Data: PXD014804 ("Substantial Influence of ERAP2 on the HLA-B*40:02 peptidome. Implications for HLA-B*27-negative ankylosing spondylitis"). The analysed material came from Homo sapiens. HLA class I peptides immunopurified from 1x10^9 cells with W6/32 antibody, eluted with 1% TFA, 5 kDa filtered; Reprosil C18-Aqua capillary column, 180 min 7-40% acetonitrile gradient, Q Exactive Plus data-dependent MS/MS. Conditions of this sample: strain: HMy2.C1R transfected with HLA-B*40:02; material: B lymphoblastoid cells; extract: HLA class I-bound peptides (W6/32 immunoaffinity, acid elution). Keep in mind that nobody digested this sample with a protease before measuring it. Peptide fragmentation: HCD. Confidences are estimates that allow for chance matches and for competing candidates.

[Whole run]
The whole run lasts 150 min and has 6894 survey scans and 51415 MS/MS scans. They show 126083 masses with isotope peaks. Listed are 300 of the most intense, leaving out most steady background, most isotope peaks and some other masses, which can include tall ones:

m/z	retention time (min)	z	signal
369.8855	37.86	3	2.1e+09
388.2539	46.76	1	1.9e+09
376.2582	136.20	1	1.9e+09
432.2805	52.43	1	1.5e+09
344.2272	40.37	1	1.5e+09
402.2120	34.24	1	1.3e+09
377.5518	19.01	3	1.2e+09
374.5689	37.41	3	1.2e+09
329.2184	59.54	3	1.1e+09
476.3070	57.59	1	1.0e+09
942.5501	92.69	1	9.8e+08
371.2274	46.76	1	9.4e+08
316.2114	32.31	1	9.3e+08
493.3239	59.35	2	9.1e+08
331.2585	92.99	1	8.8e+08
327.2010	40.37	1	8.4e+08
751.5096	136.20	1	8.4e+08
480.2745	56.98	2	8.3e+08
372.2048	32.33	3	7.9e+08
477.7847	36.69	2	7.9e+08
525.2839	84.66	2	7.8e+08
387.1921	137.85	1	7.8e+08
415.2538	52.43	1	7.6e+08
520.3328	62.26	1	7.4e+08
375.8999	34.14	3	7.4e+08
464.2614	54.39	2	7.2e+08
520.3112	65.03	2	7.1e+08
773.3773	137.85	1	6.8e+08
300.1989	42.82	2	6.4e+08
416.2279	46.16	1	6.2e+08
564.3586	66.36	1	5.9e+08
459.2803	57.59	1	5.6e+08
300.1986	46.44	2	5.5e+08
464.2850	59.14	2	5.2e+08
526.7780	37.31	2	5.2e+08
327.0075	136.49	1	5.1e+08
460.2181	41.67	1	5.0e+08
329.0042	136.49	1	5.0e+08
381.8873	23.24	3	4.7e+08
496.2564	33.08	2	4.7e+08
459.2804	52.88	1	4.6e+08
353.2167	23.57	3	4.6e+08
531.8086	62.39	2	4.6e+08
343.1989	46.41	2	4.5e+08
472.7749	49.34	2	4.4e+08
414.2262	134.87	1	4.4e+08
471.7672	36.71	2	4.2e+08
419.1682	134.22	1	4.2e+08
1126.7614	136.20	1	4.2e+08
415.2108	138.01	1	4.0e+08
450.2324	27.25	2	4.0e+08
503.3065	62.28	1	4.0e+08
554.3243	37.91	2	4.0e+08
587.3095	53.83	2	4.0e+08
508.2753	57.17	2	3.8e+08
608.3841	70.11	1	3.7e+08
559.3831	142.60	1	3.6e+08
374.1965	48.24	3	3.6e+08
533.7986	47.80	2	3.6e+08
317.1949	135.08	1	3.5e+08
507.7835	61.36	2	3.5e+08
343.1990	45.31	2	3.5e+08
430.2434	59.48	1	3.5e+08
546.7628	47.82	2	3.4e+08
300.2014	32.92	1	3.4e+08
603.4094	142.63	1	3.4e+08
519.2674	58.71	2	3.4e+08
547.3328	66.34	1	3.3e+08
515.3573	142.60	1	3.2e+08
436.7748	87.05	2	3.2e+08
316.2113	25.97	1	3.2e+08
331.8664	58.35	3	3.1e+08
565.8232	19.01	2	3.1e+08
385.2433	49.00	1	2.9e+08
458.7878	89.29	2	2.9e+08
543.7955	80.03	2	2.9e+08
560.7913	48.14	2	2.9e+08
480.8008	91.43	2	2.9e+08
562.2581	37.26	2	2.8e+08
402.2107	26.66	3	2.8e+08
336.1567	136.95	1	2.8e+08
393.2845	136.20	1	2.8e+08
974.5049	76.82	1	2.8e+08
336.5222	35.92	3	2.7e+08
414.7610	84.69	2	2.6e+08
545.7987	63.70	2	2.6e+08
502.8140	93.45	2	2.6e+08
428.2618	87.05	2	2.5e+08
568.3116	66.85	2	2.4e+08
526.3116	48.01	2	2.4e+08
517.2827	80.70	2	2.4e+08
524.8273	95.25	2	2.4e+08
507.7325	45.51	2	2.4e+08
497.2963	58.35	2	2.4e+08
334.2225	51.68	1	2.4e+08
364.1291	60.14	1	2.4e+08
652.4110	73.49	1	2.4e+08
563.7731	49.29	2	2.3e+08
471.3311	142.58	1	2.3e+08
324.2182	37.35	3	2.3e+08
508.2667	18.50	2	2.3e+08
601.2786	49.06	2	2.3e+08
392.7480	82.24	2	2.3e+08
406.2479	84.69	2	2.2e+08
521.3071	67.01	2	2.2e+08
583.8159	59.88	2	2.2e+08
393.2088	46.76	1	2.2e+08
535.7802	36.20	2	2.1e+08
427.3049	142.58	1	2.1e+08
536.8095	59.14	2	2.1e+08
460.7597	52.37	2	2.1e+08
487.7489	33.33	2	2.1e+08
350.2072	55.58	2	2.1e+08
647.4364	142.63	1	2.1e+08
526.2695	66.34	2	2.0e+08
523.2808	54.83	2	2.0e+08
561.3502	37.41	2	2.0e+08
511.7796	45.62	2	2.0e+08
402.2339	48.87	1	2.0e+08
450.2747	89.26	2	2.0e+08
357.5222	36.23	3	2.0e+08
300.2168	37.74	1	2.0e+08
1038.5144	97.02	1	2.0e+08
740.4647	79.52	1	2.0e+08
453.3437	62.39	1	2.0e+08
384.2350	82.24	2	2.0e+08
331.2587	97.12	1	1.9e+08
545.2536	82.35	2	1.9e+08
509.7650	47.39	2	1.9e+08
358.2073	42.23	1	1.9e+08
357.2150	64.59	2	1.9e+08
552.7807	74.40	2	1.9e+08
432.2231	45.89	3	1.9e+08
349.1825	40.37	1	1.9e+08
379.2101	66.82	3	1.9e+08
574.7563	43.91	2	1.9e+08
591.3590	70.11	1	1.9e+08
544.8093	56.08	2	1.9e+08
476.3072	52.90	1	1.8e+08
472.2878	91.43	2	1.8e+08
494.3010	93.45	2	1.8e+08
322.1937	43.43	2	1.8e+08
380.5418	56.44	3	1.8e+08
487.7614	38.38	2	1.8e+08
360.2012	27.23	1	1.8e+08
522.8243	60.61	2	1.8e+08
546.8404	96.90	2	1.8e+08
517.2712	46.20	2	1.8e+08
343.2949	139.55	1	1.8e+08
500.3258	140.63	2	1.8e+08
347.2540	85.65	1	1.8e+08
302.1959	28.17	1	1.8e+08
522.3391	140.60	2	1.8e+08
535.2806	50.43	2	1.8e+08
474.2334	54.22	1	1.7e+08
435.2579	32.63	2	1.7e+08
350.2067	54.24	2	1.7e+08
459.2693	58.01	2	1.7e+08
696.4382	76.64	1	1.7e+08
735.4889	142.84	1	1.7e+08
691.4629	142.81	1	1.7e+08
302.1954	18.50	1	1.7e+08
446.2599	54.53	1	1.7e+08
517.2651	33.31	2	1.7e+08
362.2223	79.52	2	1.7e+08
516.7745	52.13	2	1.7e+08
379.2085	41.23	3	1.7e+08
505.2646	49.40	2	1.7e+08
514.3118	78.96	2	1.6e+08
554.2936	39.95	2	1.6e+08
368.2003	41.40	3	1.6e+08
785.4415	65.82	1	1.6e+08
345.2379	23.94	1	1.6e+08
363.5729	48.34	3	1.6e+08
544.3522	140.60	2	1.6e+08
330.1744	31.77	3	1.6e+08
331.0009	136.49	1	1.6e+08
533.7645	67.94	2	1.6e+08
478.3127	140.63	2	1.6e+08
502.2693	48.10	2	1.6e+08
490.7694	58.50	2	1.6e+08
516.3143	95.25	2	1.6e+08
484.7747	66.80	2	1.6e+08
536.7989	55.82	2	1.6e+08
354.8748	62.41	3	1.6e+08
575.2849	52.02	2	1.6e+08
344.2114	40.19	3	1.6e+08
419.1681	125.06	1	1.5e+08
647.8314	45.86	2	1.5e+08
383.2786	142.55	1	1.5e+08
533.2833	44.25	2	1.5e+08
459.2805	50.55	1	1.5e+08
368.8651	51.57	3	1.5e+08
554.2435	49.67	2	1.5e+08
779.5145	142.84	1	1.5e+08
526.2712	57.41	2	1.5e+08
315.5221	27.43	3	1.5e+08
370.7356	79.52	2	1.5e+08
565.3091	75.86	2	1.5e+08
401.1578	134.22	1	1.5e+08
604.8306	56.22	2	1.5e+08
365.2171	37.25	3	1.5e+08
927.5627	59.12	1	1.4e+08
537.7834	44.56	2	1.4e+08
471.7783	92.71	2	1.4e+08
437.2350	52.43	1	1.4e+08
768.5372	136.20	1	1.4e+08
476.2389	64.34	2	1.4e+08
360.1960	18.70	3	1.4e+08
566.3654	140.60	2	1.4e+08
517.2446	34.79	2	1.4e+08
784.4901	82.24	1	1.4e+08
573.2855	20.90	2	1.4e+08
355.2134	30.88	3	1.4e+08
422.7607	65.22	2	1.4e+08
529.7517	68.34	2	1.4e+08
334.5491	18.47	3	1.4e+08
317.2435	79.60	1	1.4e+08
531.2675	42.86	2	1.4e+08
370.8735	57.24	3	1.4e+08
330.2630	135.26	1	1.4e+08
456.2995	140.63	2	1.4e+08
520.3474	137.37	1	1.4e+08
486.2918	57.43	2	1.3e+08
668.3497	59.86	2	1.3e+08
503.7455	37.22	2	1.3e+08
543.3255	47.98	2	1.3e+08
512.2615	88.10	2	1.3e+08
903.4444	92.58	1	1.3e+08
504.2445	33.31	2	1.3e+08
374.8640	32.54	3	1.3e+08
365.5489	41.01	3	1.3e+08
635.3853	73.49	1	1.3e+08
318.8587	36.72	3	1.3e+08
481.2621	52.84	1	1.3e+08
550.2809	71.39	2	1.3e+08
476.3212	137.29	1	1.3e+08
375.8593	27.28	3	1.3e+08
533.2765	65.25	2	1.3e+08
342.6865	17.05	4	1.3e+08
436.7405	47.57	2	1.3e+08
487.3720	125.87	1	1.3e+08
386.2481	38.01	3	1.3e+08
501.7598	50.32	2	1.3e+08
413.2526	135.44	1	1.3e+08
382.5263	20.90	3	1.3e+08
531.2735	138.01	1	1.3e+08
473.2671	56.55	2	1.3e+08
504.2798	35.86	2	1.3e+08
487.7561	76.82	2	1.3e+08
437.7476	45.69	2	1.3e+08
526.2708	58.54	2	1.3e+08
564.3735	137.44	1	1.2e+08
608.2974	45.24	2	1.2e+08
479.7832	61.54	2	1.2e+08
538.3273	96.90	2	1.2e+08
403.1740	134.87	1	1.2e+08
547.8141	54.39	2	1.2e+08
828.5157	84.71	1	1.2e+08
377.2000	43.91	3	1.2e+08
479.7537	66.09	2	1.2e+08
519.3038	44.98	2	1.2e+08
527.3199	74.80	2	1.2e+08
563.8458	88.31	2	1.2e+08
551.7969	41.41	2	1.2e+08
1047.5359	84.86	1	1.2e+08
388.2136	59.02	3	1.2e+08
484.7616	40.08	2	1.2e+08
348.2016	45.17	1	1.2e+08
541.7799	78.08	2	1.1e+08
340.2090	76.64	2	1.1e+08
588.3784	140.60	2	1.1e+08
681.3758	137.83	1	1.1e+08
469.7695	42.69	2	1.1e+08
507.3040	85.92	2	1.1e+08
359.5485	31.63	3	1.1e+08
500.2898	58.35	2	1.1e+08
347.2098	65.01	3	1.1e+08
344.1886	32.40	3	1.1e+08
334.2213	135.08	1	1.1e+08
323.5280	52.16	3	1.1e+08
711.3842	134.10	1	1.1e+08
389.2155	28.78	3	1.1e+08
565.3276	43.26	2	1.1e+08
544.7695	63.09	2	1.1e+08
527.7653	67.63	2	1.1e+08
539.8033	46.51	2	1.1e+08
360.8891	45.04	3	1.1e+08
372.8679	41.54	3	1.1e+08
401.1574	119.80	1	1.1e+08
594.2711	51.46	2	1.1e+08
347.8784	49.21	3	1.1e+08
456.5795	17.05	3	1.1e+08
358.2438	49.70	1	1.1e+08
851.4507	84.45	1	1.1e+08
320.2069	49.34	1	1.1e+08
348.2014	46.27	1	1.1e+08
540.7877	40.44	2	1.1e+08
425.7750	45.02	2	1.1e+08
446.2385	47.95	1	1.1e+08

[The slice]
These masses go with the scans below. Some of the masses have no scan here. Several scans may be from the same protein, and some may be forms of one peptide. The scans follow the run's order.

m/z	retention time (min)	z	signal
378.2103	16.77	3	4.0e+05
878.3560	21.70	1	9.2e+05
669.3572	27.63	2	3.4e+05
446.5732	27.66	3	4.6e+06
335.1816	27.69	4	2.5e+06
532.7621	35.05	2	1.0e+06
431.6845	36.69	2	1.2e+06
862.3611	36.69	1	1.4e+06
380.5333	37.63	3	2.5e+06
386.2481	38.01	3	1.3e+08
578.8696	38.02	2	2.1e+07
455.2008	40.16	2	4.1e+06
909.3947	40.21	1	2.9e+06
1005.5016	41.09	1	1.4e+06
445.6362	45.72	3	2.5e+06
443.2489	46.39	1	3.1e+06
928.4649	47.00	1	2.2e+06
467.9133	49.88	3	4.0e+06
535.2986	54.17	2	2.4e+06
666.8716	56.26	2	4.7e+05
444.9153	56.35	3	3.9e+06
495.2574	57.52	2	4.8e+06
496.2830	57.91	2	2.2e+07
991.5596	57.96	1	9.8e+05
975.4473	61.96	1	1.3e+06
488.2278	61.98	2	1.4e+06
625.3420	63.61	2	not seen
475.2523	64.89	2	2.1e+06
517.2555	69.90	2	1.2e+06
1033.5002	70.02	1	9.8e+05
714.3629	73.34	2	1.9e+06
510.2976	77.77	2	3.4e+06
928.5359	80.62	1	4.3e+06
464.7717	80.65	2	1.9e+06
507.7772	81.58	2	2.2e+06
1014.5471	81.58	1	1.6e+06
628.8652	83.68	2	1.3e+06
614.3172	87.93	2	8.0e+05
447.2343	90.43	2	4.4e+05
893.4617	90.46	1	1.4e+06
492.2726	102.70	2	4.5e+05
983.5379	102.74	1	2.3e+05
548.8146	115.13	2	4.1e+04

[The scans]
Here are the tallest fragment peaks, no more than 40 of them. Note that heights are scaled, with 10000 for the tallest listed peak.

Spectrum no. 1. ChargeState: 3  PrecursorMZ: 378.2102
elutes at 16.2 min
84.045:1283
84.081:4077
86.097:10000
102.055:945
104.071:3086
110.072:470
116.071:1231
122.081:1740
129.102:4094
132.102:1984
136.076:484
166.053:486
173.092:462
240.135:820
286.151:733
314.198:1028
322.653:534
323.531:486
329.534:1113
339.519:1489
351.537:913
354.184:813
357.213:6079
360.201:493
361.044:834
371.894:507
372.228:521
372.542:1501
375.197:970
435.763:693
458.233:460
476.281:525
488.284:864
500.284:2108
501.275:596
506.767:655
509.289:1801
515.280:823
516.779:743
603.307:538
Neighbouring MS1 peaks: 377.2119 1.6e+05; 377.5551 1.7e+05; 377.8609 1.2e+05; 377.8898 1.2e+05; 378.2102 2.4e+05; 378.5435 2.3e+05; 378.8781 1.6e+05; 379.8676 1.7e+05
Candidate: no reliable match

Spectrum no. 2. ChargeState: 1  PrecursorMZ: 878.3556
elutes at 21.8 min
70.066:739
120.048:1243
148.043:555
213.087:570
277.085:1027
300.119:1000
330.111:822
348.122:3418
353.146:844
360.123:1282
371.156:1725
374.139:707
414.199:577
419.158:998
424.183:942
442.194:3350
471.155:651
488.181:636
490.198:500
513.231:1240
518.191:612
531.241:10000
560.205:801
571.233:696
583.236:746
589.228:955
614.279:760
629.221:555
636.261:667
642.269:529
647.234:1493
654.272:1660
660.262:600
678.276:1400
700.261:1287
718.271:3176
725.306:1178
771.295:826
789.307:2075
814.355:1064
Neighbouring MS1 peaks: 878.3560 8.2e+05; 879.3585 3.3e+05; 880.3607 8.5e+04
Candidate: AEM[+15.9949]PDSAAA
Posterior probability: 99%
Other candidates: none
Protein: Gasdermin-E (GSDME, O60443)
What each peak is: 531.241 = y6 | 348.122 = b3 | 442.194 = internal-PDSAA | 718.271 = b7 | 789.307 = b8 | 371.156 = internal-PDSA | 654.272 = b7-CH4SO | 647.234 = b6 | 678.276 = y7 | 700.261 = b7-H2O | 360.123 = internal-M[+15.9949]PD | 513.231 = y6-H2O | 725.306 = b8-CH4SO | 814.355 = parent-CH4SO | 277.085 = internal-EM[+15.9949] | 300.119 = internal-PDS | 771.295 = b8-H2O | 560.205 = b5 | 614.279 = y7-CH4SO | 583.236 = b6-CH4SO | 70.066 = imm. P | 374.139 = internal-EM[+15.9949]P | 660.262 = y7-H2O | 213.087 = internal-PD | 629.221 = b6-H2O

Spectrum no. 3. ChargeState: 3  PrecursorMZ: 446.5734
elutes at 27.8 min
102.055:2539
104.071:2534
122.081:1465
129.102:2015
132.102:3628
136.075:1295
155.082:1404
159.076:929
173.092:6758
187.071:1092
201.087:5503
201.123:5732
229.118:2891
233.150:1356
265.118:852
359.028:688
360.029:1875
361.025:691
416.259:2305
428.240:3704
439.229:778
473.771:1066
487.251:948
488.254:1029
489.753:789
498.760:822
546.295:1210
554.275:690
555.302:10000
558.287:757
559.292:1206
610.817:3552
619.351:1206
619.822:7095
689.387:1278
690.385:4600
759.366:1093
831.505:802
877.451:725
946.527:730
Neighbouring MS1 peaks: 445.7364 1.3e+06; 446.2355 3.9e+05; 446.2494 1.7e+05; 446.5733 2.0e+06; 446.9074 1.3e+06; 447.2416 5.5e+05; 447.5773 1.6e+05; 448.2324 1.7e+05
Candidate: VEYDGERKKTL
Posterior probability: 99%
Other candidates: none
Protein: Serine/threonine-protein kinase PLK1 (PLK1, P53350)
What each peak is: 555.302 = y9++ | 619.822 = y10++ | 201.123 = a2 | 132.102 = y1 | 610.817 = y10-H2O++ | 229.118 = b2 | 102.055 = imm. E | 416.259 = y7++ | 233.150 = y2 | 136.075 = imm. Y | 546.295 = y9-H2O++ | 187.071 = internal-GE | 473.771 = y8++ | 159.076 = internal-GE-CO | 831.505 = y7 | 946.527 = y8

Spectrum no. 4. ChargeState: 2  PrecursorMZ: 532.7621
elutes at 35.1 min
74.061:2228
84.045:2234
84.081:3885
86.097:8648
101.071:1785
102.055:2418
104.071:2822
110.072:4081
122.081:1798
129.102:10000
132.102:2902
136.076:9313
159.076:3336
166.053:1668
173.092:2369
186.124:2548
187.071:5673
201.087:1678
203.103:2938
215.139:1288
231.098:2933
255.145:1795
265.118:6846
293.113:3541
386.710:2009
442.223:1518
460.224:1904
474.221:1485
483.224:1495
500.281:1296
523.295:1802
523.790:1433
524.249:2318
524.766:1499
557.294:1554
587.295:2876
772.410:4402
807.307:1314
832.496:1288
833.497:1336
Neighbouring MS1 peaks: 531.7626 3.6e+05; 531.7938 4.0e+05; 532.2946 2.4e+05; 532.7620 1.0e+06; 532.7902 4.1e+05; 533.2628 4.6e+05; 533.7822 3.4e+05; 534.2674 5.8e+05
Candidate: YEGKFANHV
Posterior probability: 99%
Other candidates: none
Protein: Gasdermin-E (GSDME, O60443)
What each peak is: 136.076 = imm. Y | 265.118 = a2 | 772.410 = y7 | 110.072 = imm. H | 84.081 = imm. K-NH3 | 293.113 = b2 | 587.295 = y5 | 102.055 = imm. E | 524.249 = parent-NH3++ | 84.045 = imm. E-H2O | 386.710 = y7++ | 255.145 = y2 | 442.223 = y8-H2O++ | 474.221 = b8++

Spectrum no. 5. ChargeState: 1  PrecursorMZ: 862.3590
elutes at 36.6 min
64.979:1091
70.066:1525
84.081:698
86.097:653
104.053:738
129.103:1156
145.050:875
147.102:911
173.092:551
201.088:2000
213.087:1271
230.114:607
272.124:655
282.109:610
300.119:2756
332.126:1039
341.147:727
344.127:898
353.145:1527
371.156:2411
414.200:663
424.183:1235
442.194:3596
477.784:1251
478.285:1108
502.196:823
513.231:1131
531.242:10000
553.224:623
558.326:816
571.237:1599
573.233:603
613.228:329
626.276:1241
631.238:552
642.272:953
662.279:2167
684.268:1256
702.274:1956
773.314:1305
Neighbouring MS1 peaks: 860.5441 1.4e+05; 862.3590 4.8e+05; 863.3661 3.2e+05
Compared with scan 2, the neutral mass is about 16.00 Da lighter. Shared peaks include scan 2's y6. Moved by the same mass: that scan's b3 to 332.126, b6 to 631.238, b7 to 702.274, b8 to 773.314, y7 to 662.279.
Candidate: AEMPDSAAA
Posterior probability: 99%
Other candidates: none
Protein: Gasdermin-E (GSDME, O60443)
What each peak is: 531.242 = y6 | 442.194 = internal-PDSAA | 300.119 = internal-PDS | 371.156 = internal-PDSA | 662.279 = y7 | 201.088 = b2 | 702.274 = b7 | 70.066 = imm. P | 773.314 = b8 | 213.087 = internal-PD | 684.268 = b7-H2O | 513.231 = y6-H2O | 332.126 = b3 | 344.127 = internal-MPD | 104.053 = imm. M | 282.109 = internal-PDS-H2O | 230.114 = internal-SAA | 631.238 = b6 | 173.092 = a2 | 613.228 = b6-H2O

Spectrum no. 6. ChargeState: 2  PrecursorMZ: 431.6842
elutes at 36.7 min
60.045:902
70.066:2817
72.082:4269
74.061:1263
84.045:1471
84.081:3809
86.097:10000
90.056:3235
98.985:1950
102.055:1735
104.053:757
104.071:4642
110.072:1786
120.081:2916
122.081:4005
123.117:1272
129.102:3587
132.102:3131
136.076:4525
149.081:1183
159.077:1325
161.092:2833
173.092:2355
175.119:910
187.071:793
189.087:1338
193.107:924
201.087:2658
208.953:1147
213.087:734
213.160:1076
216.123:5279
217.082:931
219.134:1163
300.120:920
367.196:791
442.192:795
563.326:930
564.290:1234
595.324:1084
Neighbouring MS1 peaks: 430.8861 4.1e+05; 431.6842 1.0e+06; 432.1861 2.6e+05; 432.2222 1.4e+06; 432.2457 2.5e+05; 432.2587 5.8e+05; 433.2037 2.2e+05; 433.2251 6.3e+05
Candidate: AEMPDSAAA
Posterior probability: 85%
Other candidates: none
Protein: Gasdermin-E (GSDME, O60443)
What each peak is: 90.056 = y1 | 161.092 = y2 | 70.066 = imm. P | 201.087 = b2 | 173.092 = a2 | 102.055 = imm. E | 84.045 = imm. E-H2O | 60.045 = imm. S | 104.053 = imm. M

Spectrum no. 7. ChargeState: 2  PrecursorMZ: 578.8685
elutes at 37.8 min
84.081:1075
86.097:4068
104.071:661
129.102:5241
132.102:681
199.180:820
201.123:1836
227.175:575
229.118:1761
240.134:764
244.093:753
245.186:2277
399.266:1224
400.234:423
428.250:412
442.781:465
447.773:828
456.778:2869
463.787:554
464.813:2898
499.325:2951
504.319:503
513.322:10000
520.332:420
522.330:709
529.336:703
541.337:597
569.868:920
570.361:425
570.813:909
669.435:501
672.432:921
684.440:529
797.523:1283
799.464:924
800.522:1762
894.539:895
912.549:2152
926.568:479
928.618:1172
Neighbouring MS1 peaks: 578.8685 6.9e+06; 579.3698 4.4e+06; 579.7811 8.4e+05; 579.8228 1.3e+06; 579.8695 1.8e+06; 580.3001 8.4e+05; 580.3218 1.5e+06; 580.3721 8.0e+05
Candidate: VEKKGEKLIL
Posterior probability: 99%
Other candidates: none
Protein: Ataxin-10 (ATXN10, Q9UBB4)
What each peak is: 513.322 = b9++ | 86.097 = imm. L/I | 464.813 = y8++ | 456.778 = b8++ | 245.186 = y2 | 912.549 = b8 | 201.123 = a2 | 800.522 = y7 | 229.118 = b2 | 928.618 = y8 | 84.081 = imm. K-NH3 | 799.464 = b7 | 672.432 = y6 | 569.868 = parent-H2O++ | 894.539 = b8-H2O | 447.773 = b8-H2O++ | 529.336 = y9++ | 132.102 = y1 | 227.175 = y2-H2O | 504.319 = b9-H2O++ | 400.234 = b7++ | 520.332 = y9-H2O++ | 428.250 = internal-GEKL

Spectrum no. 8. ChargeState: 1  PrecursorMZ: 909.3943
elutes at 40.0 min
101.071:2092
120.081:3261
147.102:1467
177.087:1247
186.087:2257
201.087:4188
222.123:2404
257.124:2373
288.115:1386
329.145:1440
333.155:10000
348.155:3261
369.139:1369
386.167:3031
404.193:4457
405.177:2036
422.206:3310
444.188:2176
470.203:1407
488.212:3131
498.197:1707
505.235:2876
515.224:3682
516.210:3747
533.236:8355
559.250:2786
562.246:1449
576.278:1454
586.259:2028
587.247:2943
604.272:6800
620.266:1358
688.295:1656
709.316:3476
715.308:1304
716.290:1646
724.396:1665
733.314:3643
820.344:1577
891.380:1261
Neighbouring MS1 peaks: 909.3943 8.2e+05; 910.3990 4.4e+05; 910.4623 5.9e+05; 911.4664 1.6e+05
Candidate: AEFGQAESA
Posterior probability: 99%
Other candidates: none
Protein: 26S proteasome non-ATPase regulatory subunit 4 (PSMD4, P55036)
What each peak is: 333.155 = internal-FGQ | 533.236 = b5 | 604.272 = b6 | 404.193 = internal-FGQA | 201.087 = b2 | 516.210 = b5-NH3 | 515.224 = b5-H2O | 733.314 = b7 | 709.316 = y7 | 120.081 = imm. F | 348.155 = b3 | 386.167 = internal-GQAE | 587.247 = b6-NH3 | 257.124 = internal-GQA | 186.087 = internal-GQ | 101.071 = imm. Q | 405.177 = b4 | 586.259 = b6-H2O | 716.290 = b7-NH3 | 820.344 = b8 | 576.278 = a6 | 562.246 = y6 | 329.145 = internal-QAE | 715.308 = b7-H2O | 891.380 = parent-H2O | 177.087 = y2

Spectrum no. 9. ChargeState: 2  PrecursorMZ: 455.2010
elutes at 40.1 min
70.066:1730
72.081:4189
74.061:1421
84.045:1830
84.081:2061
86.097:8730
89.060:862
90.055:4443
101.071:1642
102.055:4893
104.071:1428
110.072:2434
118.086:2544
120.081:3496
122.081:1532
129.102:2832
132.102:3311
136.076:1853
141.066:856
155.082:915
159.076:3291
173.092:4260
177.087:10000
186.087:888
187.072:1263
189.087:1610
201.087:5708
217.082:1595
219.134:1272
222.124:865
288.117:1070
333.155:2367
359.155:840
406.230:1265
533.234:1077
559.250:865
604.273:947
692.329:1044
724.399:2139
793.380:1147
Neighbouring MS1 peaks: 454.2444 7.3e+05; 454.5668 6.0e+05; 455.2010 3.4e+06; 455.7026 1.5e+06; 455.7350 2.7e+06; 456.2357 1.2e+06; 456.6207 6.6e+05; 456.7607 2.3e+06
The same neutral mass as scan 8, in a different charge state and at about the same time. Recurring here: that scan's b2, b5, b6 and y2.
Candidate: AEFGQAESA
Posterior probability: 99%
Other candidates: none
Protein: 26S proteasome non-ATPase regulatory subunit 4 (PSMD4, P55036)
What each peak is: 177.087 = y2 | 201.087 = b2 | 102.055 = imm. E | 90.055 = y1 | 173.092 = a2 | 120.081 = imm. F | 159.076 = y2-H2O | 333.155 = internal-FGQ | 84.045 = imm. E-H2O | 101.071 = imm. Q | 533.234 = b5 | 288.117 = y3-H2O | 604.273 = b6 | 359.155 = y4-H2O

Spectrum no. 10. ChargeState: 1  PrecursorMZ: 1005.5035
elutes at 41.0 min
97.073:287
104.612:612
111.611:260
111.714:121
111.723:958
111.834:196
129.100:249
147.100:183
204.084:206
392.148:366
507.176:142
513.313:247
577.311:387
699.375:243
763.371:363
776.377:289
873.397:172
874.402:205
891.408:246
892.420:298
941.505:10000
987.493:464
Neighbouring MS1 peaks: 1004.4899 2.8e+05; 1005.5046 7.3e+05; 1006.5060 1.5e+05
Candidate: LEADRM[+15.9949]AAL
Posterior probability: 90%
Other candidates: none
Protein: Ezrin (EZR, P15311)
What each peak is: 941.505 = parent-CH4SO | 987.493 = parent-H2O | 577.311 = y5 | 763.371 = y7 | 892.420 = y8 | 513.313 = y5-CH4SO | 699.375 = y7-CH4SO | 874.402 = b8

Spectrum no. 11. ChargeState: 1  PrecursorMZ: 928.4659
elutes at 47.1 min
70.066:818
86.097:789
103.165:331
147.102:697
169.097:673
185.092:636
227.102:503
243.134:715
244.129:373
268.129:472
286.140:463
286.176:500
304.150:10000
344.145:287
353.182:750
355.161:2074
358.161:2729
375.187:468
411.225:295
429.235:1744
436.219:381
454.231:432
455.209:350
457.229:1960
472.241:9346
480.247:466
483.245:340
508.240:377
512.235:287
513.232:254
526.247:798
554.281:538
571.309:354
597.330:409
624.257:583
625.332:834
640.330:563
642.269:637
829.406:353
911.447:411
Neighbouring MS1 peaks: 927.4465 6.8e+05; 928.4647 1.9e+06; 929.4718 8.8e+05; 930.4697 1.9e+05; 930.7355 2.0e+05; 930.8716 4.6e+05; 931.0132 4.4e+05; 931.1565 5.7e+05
Candidate: IEDVPAPST
Posterior probability: 99%
Other candidates: none
Protein: Nuclear autoantigenic sperm protein (NASP, P49321)
What each peak is: 304.150 = y3 | 472.241 = y5 | 358.161 = b3 | 457.229 = b4 | 429.235 = a4 | 70.066 = imm. P | 86.097 = imm. L/I | 353.182 = internal-PAPS | 243.134 = b2 | 169.097 = internal-PA | 185.092 = internal-PS | 554.281 = b5 | 375.187 = y4 | 286.140 = y3-H2O | 454.231 = y5-H2O | 571.309 = y6 | 344.145 = internal-EDV

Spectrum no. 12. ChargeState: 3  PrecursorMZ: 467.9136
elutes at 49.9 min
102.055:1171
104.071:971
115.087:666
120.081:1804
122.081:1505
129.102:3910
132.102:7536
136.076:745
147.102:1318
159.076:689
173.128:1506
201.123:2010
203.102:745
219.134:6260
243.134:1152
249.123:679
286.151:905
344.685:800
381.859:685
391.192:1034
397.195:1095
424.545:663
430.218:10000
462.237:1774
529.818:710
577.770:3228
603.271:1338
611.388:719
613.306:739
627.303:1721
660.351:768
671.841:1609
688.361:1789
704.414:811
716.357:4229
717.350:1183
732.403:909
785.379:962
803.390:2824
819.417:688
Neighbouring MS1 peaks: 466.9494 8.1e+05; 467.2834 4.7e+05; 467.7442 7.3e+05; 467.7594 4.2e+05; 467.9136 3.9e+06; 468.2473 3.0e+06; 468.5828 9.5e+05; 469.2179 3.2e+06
Candidate: REREWEREVL
Posterior probability: 60%
Other candidates: none
Protein: Paired amphipathic helix protein Sin3a (SIN3A, Q96ST3), if the peptide is right
What each peak is: 132.102 = y1 | 577.770 = b8-NH3++ | 462.237 = parent-NH3+++ | 627.303 = b9-NH3++ | 102.055 = imm. E | 286.151 = b2

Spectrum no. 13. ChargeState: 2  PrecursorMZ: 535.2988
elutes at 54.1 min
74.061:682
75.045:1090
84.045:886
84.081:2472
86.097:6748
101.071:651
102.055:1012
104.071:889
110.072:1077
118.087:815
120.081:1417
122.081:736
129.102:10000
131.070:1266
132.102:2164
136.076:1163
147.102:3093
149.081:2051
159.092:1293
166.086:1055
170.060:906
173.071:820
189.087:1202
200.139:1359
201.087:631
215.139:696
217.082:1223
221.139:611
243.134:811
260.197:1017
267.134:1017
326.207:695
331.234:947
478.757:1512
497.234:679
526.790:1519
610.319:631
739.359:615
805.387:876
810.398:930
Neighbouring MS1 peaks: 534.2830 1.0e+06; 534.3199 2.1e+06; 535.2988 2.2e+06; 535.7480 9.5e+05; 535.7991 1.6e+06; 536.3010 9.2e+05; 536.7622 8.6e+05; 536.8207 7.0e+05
Candidate: [-17.0265]-QEKQIEAKI
Posterior probability: 98%
Other candidates: none
Protein: Centromere protein H (CENPH, Q9H3R5)
What each peak is: 86.097 = imm. L/I | 84.081 = imm. K-NH3 | 132.102 = y1 | 526.790 = parent-NH3++ | 260.197 = y2 | 102.055 = imm. E | 331.234 = y3 | 810.398 = b7 | 84.045 = a1 | 497.234 = b4 | 101.071 = imm. Q | 610.319 = b5 | 739.359 = b6

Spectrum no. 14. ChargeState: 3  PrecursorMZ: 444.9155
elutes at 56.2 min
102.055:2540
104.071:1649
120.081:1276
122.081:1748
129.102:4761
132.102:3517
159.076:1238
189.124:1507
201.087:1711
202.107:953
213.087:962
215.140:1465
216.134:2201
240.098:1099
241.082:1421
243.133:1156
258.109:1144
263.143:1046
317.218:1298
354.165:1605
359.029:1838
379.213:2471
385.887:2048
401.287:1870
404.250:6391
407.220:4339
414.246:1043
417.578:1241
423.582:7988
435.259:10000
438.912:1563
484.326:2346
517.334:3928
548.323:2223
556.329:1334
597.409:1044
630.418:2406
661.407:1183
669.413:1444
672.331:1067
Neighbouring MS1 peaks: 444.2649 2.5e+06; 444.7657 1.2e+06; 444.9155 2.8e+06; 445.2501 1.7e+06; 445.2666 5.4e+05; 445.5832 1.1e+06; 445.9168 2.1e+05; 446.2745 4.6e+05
Candidate: REKEELM[+15.9949]LRL
Posterior probability: 90%
Other candidates: none
Protein: Ezrin (EZR, P15311)
What each peak is: 423.582 = parent-CH4SO+++ | 132.102 = y1 | 102.055 = imm. E | 484.326 = y4-CH4SO | 548.323 = y4 | 401.287 = y3 | 438.912 = parent-H2O+++ | 661.407 = y5 | 672.331 = b5 | 263.143 = b4-H2O++ | 597.409 = y5-CH4SO | 414.246 = b3
Probably co-isolated: QELLSKGL, 2+, precursor 444.26. Ions: 189.124 = y2 | 258.109 = b2 | 317.218 = y3 | 404.250 = y4 | 517.334 = y5 | 630.418 = y6

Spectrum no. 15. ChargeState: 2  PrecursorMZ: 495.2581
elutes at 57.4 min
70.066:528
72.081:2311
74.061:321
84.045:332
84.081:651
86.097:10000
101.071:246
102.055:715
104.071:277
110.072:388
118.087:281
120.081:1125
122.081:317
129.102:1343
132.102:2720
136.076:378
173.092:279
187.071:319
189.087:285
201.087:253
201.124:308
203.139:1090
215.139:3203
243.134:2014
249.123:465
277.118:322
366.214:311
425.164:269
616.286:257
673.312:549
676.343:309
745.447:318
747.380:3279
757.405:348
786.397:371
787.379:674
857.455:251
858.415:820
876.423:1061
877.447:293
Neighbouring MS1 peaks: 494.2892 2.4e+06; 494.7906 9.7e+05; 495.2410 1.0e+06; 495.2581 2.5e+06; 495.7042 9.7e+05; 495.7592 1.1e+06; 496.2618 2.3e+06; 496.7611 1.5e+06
Relative to scan 10, the neutral mass is about 15.99 Da lighter. Moved by the same mass: scan 10's b8 to 858.415, y7 to 747.380, y8 to 876.423.
Candidate: LEADRMAAL
Posterior probability: 99%
Other candidates: none
Protein: Ezrin (EZR, P15311)
What each peak is: 86.097 = imm. L/I | 747.380 = y7 | 215.139 = a2 | 132.102 = y1 | 243.134 = b2 | 203.139 = y2 | 876.423 = y8 | 858.415 = b8 | 102.055 = imm. E | 787.379 = b7 | 84.045 = imm. E-H2O | 187.071 = internal-AD | 676.343 = y6 | 173.092 = internal-EA-CO | 201.087 = internal-EA

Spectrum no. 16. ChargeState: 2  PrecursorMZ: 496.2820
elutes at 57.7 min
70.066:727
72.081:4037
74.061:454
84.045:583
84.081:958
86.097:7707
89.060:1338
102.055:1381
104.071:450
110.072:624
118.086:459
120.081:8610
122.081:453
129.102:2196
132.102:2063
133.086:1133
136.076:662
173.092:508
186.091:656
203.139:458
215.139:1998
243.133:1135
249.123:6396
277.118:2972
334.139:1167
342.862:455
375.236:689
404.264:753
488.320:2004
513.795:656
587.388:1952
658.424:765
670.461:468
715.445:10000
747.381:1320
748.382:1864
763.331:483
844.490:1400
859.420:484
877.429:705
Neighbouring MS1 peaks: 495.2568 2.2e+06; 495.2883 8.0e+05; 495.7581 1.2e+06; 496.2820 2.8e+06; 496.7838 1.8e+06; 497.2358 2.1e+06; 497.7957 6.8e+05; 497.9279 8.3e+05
Candidate: FEGAVIRTV
Posterior probability: 99%
Other candidates: none
Protein: Ribosome biogenesis protein BMS1 homolog (BMS1, Q14692)
What each peak is: 715.445 = y7 | 120.081 = imm. F | 86.097 = imm. L/I | 249.123 = a2 | 72.081 = imm. V | 277.118 = b2 | 488.320 = y4 | 587.388 = y5 | 844.490 = y8 | 102.055 = imm. E | 334.139 = b3 | 658.424 = y6 | 375.236 = y3 | 84.045 = imm. E-H2O | 118.086 = y1 | 74.061 = imm. T

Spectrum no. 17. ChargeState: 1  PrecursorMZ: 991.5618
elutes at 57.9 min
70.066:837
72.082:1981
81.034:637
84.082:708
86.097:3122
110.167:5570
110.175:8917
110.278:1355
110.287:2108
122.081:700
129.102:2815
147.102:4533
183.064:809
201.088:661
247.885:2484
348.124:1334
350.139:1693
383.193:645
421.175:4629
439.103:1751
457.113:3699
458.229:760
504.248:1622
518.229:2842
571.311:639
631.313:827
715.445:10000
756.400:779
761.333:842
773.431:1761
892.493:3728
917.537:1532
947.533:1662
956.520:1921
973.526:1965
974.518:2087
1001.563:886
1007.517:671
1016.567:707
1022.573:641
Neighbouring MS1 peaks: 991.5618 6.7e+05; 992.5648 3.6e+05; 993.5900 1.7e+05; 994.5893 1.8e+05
Candidate: FEGAVIRTV
Posterior probability: 90%
Other candidates: none
Protein: Ribosome biogenesis protein BMS1 homolog (BMS1, Q14692)
What each peak is: 715.445 = y7 | 86.097 = imm. L/I | 974.518 = parent-NH3 | 72.082 = imm. V | 773.431 = b7 | 504.248 = b5 | 756.400 = b7-NH3

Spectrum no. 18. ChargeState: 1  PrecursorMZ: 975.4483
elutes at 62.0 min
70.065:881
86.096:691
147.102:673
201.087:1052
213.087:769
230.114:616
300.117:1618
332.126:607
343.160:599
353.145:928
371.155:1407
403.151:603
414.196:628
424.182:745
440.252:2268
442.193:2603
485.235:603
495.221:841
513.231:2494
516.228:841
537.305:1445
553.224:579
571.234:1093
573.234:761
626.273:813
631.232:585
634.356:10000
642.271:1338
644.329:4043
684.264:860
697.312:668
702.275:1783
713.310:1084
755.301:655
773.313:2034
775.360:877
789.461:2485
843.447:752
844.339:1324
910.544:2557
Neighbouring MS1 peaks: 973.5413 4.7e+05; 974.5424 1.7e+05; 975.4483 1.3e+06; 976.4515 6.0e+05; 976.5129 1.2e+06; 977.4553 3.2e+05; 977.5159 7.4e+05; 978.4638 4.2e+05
Relative to scan 5, the neutral mass is about 113.09 Da heavier. Shared peaks include that scan's b2, b3, b6, b7 and b8. Moved by the same mass: that scan's y6 to 644.329 (y7 here), y7 to 775.360 (y8 here).
Candidate: AEMPDSAAAL
Posterior probability: 99%
Other candidates: none
Protein: Gasdermin-E (GSDME, O60443)
What each peak is: 644.329 = y7 | 442.193 = internal-PDSAA | 513.231 = internal-PDSAAA | 773.313 = b8 | 702.275 = b7 | 300.117 = internal-PDS | 371.155 = internal-PDSA | 844.339 = b9 | 201.087 = b2 | 70.065 = imm. P | 775.360 = y8 | 684.264 = b7-H2O | 86.096 = imm. L/I | 755.301 = b8-H2O | 230.114 = internal-SAA | 332.126 = b3 | 631.232 = b6

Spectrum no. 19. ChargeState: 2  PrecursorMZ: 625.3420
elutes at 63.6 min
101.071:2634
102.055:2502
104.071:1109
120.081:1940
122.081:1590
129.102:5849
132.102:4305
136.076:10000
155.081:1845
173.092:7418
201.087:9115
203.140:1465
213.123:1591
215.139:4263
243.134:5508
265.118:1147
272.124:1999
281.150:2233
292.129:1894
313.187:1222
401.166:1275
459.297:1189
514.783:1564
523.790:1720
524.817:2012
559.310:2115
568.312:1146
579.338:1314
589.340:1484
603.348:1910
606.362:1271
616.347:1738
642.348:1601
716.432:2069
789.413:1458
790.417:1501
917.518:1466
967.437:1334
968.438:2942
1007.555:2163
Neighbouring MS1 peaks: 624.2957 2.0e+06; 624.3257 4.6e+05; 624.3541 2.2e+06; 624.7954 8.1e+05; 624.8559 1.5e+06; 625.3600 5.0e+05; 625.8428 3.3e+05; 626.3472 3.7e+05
Candidate: LEYQIKTNQL
Posterior probability: 90%
Other candidates: none
Protein: COMM domain-containing protein 3 (COMMD3, Q9UBI1)
What each peak is: 136.076 = imm. Y | 243.134 = b2 | 132.102 = y1 | 215.139 = a2 | 101.071 = imm. Q | 102.055 = imm. E | 1007.555 = y8 | 716.432 = y6 | 603.348 = y5
Probably co-isolated: AEAEKLFKQAL, 2+, precursor 624.36. Ions: 201.087 = b2 | 203.140 = y2 | 272.124 = b3 | 401.166 = b4 | 459.297 = y4 | 606.362 = y5 | 642.348 = b6 | 789.413 = b7

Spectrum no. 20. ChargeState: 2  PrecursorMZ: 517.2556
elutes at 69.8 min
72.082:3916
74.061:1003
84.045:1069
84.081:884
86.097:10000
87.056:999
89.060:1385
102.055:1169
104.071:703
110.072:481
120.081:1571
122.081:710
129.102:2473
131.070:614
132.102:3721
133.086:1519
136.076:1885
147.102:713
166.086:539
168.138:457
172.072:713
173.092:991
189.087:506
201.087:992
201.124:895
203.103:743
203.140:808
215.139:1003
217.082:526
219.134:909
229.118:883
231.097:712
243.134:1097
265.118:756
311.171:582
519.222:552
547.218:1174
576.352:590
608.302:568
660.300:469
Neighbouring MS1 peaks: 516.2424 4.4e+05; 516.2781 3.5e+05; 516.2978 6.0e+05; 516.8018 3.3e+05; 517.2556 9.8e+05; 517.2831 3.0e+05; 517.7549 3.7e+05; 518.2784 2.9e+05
Candidate: M[+15.9949]ENGVLGNAL
Posterior probability: 70%
Other candidates: none
Protein: Nuclear autoantigenic sperm protein (NASP, P49321), if the peptide is right
What each peak is: 86.097 = imm. L/I | 72.082 = imm. V | 132.102 = y1 | 547.218 = b5 | 102.055 = imm. E | 84.045 = imm. E-H2O | 87.056 = imm. N | 203.140 = y2 | 519.222 = a5 | 660.300 = b6

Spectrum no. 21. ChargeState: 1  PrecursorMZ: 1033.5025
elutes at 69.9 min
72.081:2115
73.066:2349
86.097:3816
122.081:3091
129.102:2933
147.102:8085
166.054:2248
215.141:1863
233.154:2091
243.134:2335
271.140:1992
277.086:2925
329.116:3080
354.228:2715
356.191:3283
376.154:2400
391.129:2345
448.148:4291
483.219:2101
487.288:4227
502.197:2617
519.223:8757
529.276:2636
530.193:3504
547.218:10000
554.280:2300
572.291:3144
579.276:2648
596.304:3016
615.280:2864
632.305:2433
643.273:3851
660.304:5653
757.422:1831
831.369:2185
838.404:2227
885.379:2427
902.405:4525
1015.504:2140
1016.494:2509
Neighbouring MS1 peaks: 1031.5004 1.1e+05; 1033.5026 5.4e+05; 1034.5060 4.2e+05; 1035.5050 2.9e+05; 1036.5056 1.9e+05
Candidate: M[+15.9949]ENGVLGNAL
Posterior probability: 99%
Other candidates: none
Protein: Nuclear autoantigenic sperm protein (NASP, P49321)
What each peak is: 547.218 = b5 | 519.223 = a5 | 660.304 = b6 | 902.405 = b9 | 448.148 = b4 | 487.288 = y5 | 643.273 = b6-NH3 | 86.097 = imm. L/I | 530.193 = b5-NH3 | 356.191 = y4-H2O | 596.304 = b6-CH4SO | 277.086 = b2 | 632.305 = a6 | 885.379 = b9-NH3 | 391.129 = b3 | 838.404 = b9-CH4SO | 831.369 = b8 | 72.081 = imm. V | 483.219 = b5-CH4SO | 271.140 = internal-NGV | 757.422 = y8

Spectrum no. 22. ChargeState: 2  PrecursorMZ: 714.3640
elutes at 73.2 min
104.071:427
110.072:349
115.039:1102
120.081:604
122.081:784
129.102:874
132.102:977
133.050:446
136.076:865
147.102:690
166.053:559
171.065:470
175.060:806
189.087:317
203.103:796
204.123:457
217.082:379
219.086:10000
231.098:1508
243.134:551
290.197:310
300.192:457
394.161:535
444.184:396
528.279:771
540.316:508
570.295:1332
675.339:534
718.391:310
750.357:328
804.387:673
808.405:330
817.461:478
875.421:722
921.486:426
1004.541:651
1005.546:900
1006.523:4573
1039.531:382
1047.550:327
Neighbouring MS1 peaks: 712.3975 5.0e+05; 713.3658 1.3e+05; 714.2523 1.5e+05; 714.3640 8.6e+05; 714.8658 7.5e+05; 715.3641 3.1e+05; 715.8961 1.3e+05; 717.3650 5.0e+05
Candidate: TEYLLTHPPPIM[+15.9949]
Posterior probability: 99%
Other candidates: none
Protein: E3 ubiquitin-protein ligase HUWE1 (HUWE1, Q7Z6Z7)
What each peak is: 231.098 = b2 | 570.295 = y5 | 136.076 = imm. Y | 203.103 = a2 | 166.053 = y1 | 394.161 = b3 | 921.486 = y8 | 110.072 = imm. H | 808.405 = y7

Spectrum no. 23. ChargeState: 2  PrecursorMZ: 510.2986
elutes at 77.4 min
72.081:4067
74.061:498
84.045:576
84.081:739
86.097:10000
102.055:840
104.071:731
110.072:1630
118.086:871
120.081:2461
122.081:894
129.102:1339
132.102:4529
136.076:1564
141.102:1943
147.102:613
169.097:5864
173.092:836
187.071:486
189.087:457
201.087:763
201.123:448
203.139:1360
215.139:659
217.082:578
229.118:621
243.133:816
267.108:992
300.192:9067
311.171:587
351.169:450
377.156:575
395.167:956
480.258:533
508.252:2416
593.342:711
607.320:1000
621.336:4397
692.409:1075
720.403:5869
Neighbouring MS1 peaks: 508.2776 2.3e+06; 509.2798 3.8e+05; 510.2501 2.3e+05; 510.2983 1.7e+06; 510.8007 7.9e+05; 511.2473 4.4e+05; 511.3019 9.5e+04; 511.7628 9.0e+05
Candidate: HEQILVPAL
Posterior probability: 99%
Other candidates: none
Protein: Arrestin domain-containing protein 1 (ARRDC1, Q8N5I2)
What each peak is: 86.097 = imm. L/I | 300.192 = y3 | 720.403 = b6 | 169.097 = internal-PA | 132.102 = y1 | 621.336 = b5 | 72.081 = imm. V | 508.252 = b4 | 141.102 = internal-PA-CO | 110.072 = imm. H | 203.139 = y2 | 692.409 = a6 | 267.108 = b2 | 395.167 = b3 | 102.055 = imm. E | 593.342 = a5 | 311.171 = b5++ | 84.045 = imm. E-H2O | 377.156 = b3-H2O | 480.258 = a4

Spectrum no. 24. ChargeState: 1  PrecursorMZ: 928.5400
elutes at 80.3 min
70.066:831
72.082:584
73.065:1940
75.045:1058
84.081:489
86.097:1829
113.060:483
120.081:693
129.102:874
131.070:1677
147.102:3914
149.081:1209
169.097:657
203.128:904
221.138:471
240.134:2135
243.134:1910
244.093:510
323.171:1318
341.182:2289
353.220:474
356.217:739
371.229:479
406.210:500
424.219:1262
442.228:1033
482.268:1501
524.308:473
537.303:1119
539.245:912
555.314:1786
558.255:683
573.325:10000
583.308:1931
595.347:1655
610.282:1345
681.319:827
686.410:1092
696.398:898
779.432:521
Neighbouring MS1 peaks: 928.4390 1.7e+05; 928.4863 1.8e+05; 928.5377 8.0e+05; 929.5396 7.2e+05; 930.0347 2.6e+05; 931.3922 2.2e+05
Candidate: LEIPAATTI
Posterior probability: 99%
Other candidates: none
Protein: Gasdermin-E (GSDME, O60443)
What each peak is: 573.325 = y6 | 341.182 = internal-PAAT | 240.134 = internal-PAA | 243.134 = b2 | 86.097 = imm. L/I | 555.314 = y6-H2O | 595.347 = b6 | 686.410 = y7 | 442.228 = internal-PAATT | 696.398 = b7 | 70.066 = imm. P | 356.217 = b3 | 779.432 = b8-H2O | 353.220 = internal-IPAA | 524.308 = b5

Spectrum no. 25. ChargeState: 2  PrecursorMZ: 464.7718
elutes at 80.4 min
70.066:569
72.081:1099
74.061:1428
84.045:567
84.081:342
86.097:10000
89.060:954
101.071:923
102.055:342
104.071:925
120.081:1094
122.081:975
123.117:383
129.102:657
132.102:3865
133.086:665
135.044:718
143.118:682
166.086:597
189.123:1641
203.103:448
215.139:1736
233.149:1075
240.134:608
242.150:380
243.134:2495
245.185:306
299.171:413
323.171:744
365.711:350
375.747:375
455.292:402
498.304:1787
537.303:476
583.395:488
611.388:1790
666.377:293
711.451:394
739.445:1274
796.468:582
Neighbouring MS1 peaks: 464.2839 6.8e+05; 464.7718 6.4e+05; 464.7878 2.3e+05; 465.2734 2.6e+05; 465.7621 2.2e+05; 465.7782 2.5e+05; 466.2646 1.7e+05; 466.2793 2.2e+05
Candidate: LEIPAATTI
Posterior probability: 90%
Other candidates: none
Protein: Gasdermin-E (GSDME, O60443)
What each peak is: 86.097 = imm. L/I | 132.102 = y1 | 243.134 = b2 | 215.139 = a2 | 74.061 = imm. T | 233.149 = y2 | 240.134 = internal-PAA | 70.066 = imm. P | 84.045 = imm. E-H2O | 203.103 = internal-TT | 102.055 = imm. E

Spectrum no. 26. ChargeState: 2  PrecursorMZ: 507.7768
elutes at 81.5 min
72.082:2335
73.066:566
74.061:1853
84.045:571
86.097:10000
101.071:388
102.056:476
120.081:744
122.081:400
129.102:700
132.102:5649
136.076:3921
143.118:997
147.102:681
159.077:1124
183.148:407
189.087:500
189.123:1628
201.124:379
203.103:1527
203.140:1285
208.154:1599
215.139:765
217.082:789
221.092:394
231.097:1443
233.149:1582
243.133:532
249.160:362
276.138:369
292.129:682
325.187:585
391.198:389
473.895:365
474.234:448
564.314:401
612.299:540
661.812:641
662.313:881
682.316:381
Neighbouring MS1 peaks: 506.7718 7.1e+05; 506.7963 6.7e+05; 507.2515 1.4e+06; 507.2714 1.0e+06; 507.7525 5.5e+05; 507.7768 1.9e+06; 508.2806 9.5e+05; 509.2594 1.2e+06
Candidate: TEPINGLSAL
Posterior probability: 90%
Other candidates: none
Protein: Ankyrin repeat and EF-hand domain-containing protein 1 (ANKEF1, Q9NU02)
What each peak is: 86.097 = imm. L/I | 132.102 = y1 | 74.061 = a1 | 203.103 = a2 | 231.097 = b2 | 203.140 = y2 | 159.077 = internal-SA | 325.187 = internal-PIN | 84.045 = imm. E-H2O | 612.299 = b6 | 102.056 = imm. E | 201.124 = internal-LS

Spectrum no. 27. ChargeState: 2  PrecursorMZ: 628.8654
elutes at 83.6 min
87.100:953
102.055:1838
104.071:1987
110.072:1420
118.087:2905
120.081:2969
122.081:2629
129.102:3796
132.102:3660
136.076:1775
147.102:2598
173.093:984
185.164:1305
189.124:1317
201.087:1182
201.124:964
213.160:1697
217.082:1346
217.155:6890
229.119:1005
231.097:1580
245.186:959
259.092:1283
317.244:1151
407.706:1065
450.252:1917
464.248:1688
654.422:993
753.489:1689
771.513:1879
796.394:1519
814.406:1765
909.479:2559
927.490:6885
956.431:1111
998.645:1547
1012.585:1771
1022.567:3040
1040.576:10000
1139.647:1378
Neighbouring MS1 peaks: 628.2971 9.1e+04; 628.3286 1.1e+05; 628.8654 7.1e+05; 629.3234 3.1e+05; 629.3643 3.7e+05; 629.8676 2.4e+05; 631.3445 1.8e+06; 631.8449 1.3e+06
Candidate: EENITRALIVV
Posterior probability: 99%
Other candidates: none
Protein: DNA-directed RNA polymerases I, II, and III subunit RPABC1 (POLR2E, P19388)
What each peak is: 1040.576 = b9 | 217.155 = y2 | 927.490 = b8 | 1022.567 = b9-H2O | 118.087 = y1 | 909.479 = b8-H2O | 771.513 = y7 | 102.055 = a1 | 1012.585 = a9 | 814.406 = b7 | 213.160 = internal-IV | 464.248 = b8++ | 231.097 = a2 | 998.645 = y9 | 796.394 = b7-H2O | 1139.647 = b10 | 185.164 = internal-IV-CO | 259.092 = b2 | 407.706 = b7++

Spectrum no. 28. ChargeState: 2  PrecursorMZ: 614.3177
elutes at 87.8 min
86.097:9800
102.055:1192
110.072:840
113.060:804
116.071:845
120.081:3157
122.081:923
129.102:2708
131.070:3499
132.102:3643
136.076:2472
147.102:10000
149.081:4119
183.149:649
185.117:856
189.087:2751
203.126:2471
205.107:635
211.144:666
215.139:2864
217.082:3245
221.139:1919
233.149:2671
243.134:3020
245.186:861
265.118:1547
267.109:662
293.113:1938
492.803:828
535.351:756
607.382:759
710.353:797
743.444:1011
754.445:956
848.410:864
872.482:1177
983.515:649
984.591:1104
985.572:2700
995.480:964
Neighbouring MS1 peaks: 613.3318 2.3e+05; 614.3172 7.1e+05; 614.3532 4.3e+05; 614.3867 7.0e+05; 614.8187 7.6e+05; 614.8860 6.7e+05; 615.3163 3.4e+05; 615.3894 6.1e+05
Candidate: SEEQFKVFTL
Posterior probability: 99%
Other candidates: none
Protein: Lethal(2) giant larvae protein homolog 1 (LLGL1, Q15334) (or a close relative)
What each peak is: 86.097 = imm. L/I | 132.102 = y1 | 217.082 = b2 | 120.081 = imm. F | 215.139 = y2-H2O | 189.087 = a2 | 233.149 = y2 | 102.055 = imm. E | 995.480 = b8 | 754.445 = y6 | 848.410 = b7 | 607.382 = y5

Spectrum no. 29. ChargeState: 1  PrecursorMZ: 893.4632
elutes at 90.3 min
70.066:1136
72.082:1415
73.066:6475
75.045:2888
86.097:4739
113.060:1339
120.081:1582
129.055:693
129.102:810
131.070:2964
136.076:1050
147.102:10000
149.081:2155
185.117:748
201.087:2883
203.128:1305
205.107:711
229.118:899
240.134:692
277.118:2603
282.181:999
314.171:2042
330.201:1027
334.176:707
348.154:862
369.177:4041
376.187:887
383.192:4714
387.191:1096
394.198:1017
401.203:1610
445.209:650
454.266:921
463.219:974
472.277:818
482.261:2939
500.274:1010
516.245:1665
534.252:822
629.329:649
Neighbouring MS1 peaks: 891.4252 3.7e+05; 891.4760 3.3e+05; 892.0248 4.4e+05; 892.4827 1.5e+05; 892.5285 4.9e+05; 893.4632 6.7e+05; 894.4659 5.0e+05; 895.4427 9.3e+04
Candidate: AEISVFEV
Posterior probability: 99%
Other candidates: none
Protein: Mannosyl-oligosaccharide 1,2-alpha-mannosidase IA (MAN1A1, P33908)
What each peak is: 86.097 = imm. L/I | 383.192 = b4-H2O | 482.261 = b5-H2O | 201.087 = b2 | 314.171 = b3 | 401.203 = b4 | 120.081 = imm. F | 72.082 = imm. V | 394.198 = y3 | 500.274 = b5 | 463.219 = internal-SVFE | 229.118 = y2-H2O | 376.187 = y3-H2O | 472.277 = a5 | 334.176 = internal-SVF | 629.329 = b6-H2O

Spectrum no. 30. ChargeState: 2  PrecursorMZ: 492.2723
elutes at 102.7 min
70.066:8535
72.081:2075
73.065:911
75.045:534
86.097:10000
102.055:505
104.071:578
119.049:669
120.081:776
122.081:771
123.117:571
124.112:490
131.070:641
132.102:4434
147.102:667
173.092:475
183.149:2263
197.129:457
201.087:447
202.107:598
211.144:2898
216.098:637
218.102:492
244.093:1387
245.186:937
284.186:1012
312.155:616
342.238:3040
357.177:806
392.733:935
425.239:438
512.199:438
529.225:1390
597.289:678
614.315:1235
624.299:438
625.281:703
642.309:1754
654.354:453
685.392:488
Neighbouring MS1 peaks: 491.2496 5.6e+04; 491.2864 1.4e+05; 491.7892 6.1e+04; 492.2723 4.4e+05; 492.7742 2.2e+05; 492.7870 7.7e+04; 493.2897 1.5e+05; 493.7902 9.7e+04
Candidate: NELDGIPLI
Posterior probability: 95%
Other candidates: none
Protein: Ataxin-10 (ATXN10, Q9UBB4)
What each peak is: 86.097 = imm. L/I | 70.066 = imm. P | 132.102 = y1 | 342.238 = y3 | 211.144 = internal-IP | 183.149 = internal-IP-CO | 642.309 = b6 | 529.225 = b5 | 244.093 = b2 | 614.315 = a6 | 245.186 = y2 | 357.177 = b3 | 625.281 = b6-NH3 | 216.098 = a2 | 102.055 = imm. E | 512.199 = b5-NH3 | 624.299 = b6-H2O

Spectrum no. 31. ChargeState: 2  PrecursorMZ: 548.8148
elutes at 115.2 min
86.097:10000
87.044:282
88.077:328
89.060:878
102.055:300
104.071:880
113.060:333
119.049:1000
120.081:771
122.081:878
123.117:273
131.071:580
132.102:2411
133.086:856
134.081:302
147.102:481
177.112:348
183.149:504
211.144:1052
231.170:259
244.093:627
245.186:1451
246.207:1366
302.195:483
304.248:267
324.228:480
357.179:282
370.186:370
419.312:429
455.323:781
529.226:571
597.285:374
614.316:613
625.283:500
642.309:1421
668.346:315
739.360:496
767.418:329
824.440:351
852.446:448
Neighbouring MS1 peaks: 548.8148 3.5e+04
Relative to scan 30, this peptide measures about 113.09 Da heavier. Recurring here: scan 30's b2, b3, b5, b6, y1 and y2. Shifted by that mass: scan 30's y3 to 455.323 (y4 here).
Candidate: NELDGIPLIL
Posterior probability: 99%
Other candidates: none
Protein: Ataxin-10 (ATXN10, Q9UBB4)
What each peak is: 86.097 = imm. L/I | 132.102 = y1 | 245.186 = y2 | 642.309 = b6 | 211.144 = internal-IP | 455.323 = y4 | 244.093 = b2 | 614.316 = a6 | 529.226 = b5 | 183.149 = internal-IP-CO | 625.283 = b6-NH3 | 739.360 = b7 | 324.228 = internal-IPL | 852.446 = b8 | 102.055 = imm. E | 357.179 = b3

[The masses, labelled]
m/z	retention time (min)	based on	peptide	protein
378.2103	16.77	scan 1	unknown	-
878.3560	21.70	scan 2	AEM[+15.9949]PDSAAA	GSDME
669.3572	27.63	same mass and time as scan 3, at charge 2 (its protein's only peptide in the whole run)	VEYDGERKKTL	PLK1 (rests on one peptide)
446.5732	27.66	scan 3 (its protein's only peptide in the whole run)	VEYDGERKKTL	PLK1 (rests on one peptide)
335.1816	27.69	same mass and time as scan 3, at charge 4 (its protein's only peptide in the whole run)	VEYDGERKKTL	PLK1 (rests on one peptide)
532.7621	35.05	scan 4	YEGKFANHV	GSDME
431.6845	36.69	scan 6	AEMPDSAAA	GSDME
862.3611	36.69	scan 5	AEMPDSAAA	GSDME
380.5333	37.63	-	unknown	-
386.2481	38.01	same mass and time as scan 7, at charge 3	VEKKGEKLIL	ATXN10
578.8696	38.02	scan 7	VEKKGEKLIL	ATXN10
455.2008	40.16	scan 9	AEFGQAESA	PSMD4
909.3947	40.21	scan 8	AEFGQAESA	PSMD4
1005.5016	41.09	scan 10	LEADRM[+15.9949]AAL	EZR
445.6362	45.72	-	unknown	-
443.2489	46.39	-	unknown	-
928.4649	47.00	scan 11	IEDVPAPST	NASP
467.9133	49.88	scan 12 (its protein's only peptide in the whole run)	REREWEREVL (uncertain)	SIN3A, if the peptide is right (rests on one peptide)
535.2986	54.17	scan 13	[-17.0265]-QEKQIEAKI	CENPH
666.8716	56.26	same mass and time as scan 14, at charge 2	REKEELM[+15.9949]LRL	EZR
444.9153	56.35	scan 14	REKEELM[+15.9949]LRL	EZR
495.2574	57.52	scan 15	LEADRMAAL	EZR
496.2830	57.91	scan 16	FEGAVIRTV	BMS1
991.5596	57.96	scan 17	FEGAVIRTV	BMS1
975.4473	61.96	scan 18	AEMPDSAAAL	GSDME
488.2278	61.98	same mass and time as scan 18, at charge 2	AEMPDSAAAL	GSDME
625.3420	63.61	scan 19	LEYQIKTNQL	COMMD3
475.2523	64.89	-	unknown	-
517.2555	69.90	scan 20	M[+15.9949]ENGVLGNAL (uncertain)	NASP, if the peptide is right
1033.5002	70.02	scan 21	M[+15.9949]ENGVLGNAL	NASP
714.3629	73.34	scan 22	TEYLLTHPPPIM[+15.9949]	HUWE1
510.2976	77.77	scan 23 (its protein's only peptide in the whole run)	HEQILVPAL	ARRDC1 (rests on one peptide)
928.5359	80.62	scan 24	LEIPAATTI	GSDME
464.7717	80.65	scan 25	LEIPAATTI	GSDME
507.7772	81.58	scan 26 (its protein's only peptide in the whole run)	TEPINGLSAL	ANKEF1 (rests on one peptide)
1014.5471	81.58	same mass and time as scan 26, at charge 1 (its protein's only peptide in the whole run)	TEPINGLSAL	ANKEF1 (rests on one peptide)
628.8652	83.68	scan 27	EENITRALIVV	POLR2E
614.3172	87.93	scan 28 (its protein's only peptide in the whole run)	SEEQFKVFTL	LLGL1 (or a close relative) (rests on one peptide)
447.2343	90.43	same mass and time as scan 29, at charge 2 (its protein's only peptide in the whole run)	AEISVFEV	MAN1A1 (rests on one peptide)
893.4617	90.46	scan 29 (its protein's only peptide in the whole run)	AEISVFEV	MAN1A1 (rests on one peptide)
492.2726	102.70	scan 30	NELDGIPLI	ATXN10
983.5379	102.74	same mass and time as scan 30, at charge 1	NELDGIPLI	ATXN10
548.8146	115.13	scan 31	NELDGIPLIL	ATXN10

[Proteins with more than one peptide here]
- Scans 2, 4, 5, 6, 18, 24 and 25: 4 peptides of Gasdermin-E (GSDME, O60443). These scans cover residues 80-88, 209-217 and 394-403 of its 496 residues.
- Scans 7, 30 and 31: 3 peptides of Ataxin-10 (ATXN10, Q9UBB4). These scans cover residues 393-402 and 457-466 of its 475 residues.
- Scans 10, 14 and 15: 2 peptides of Ezrin (EZR, P15311). These scans cover residues 342-351 and 389-397 of its 586 residues.
- Scans 11 and 21: 2 peptides of Nuclear autoantigenic sperm protein (NASP, P49321). These scans cover residues 21-29 and 101-110 of its 788 residues. Scan 20 may belong here too.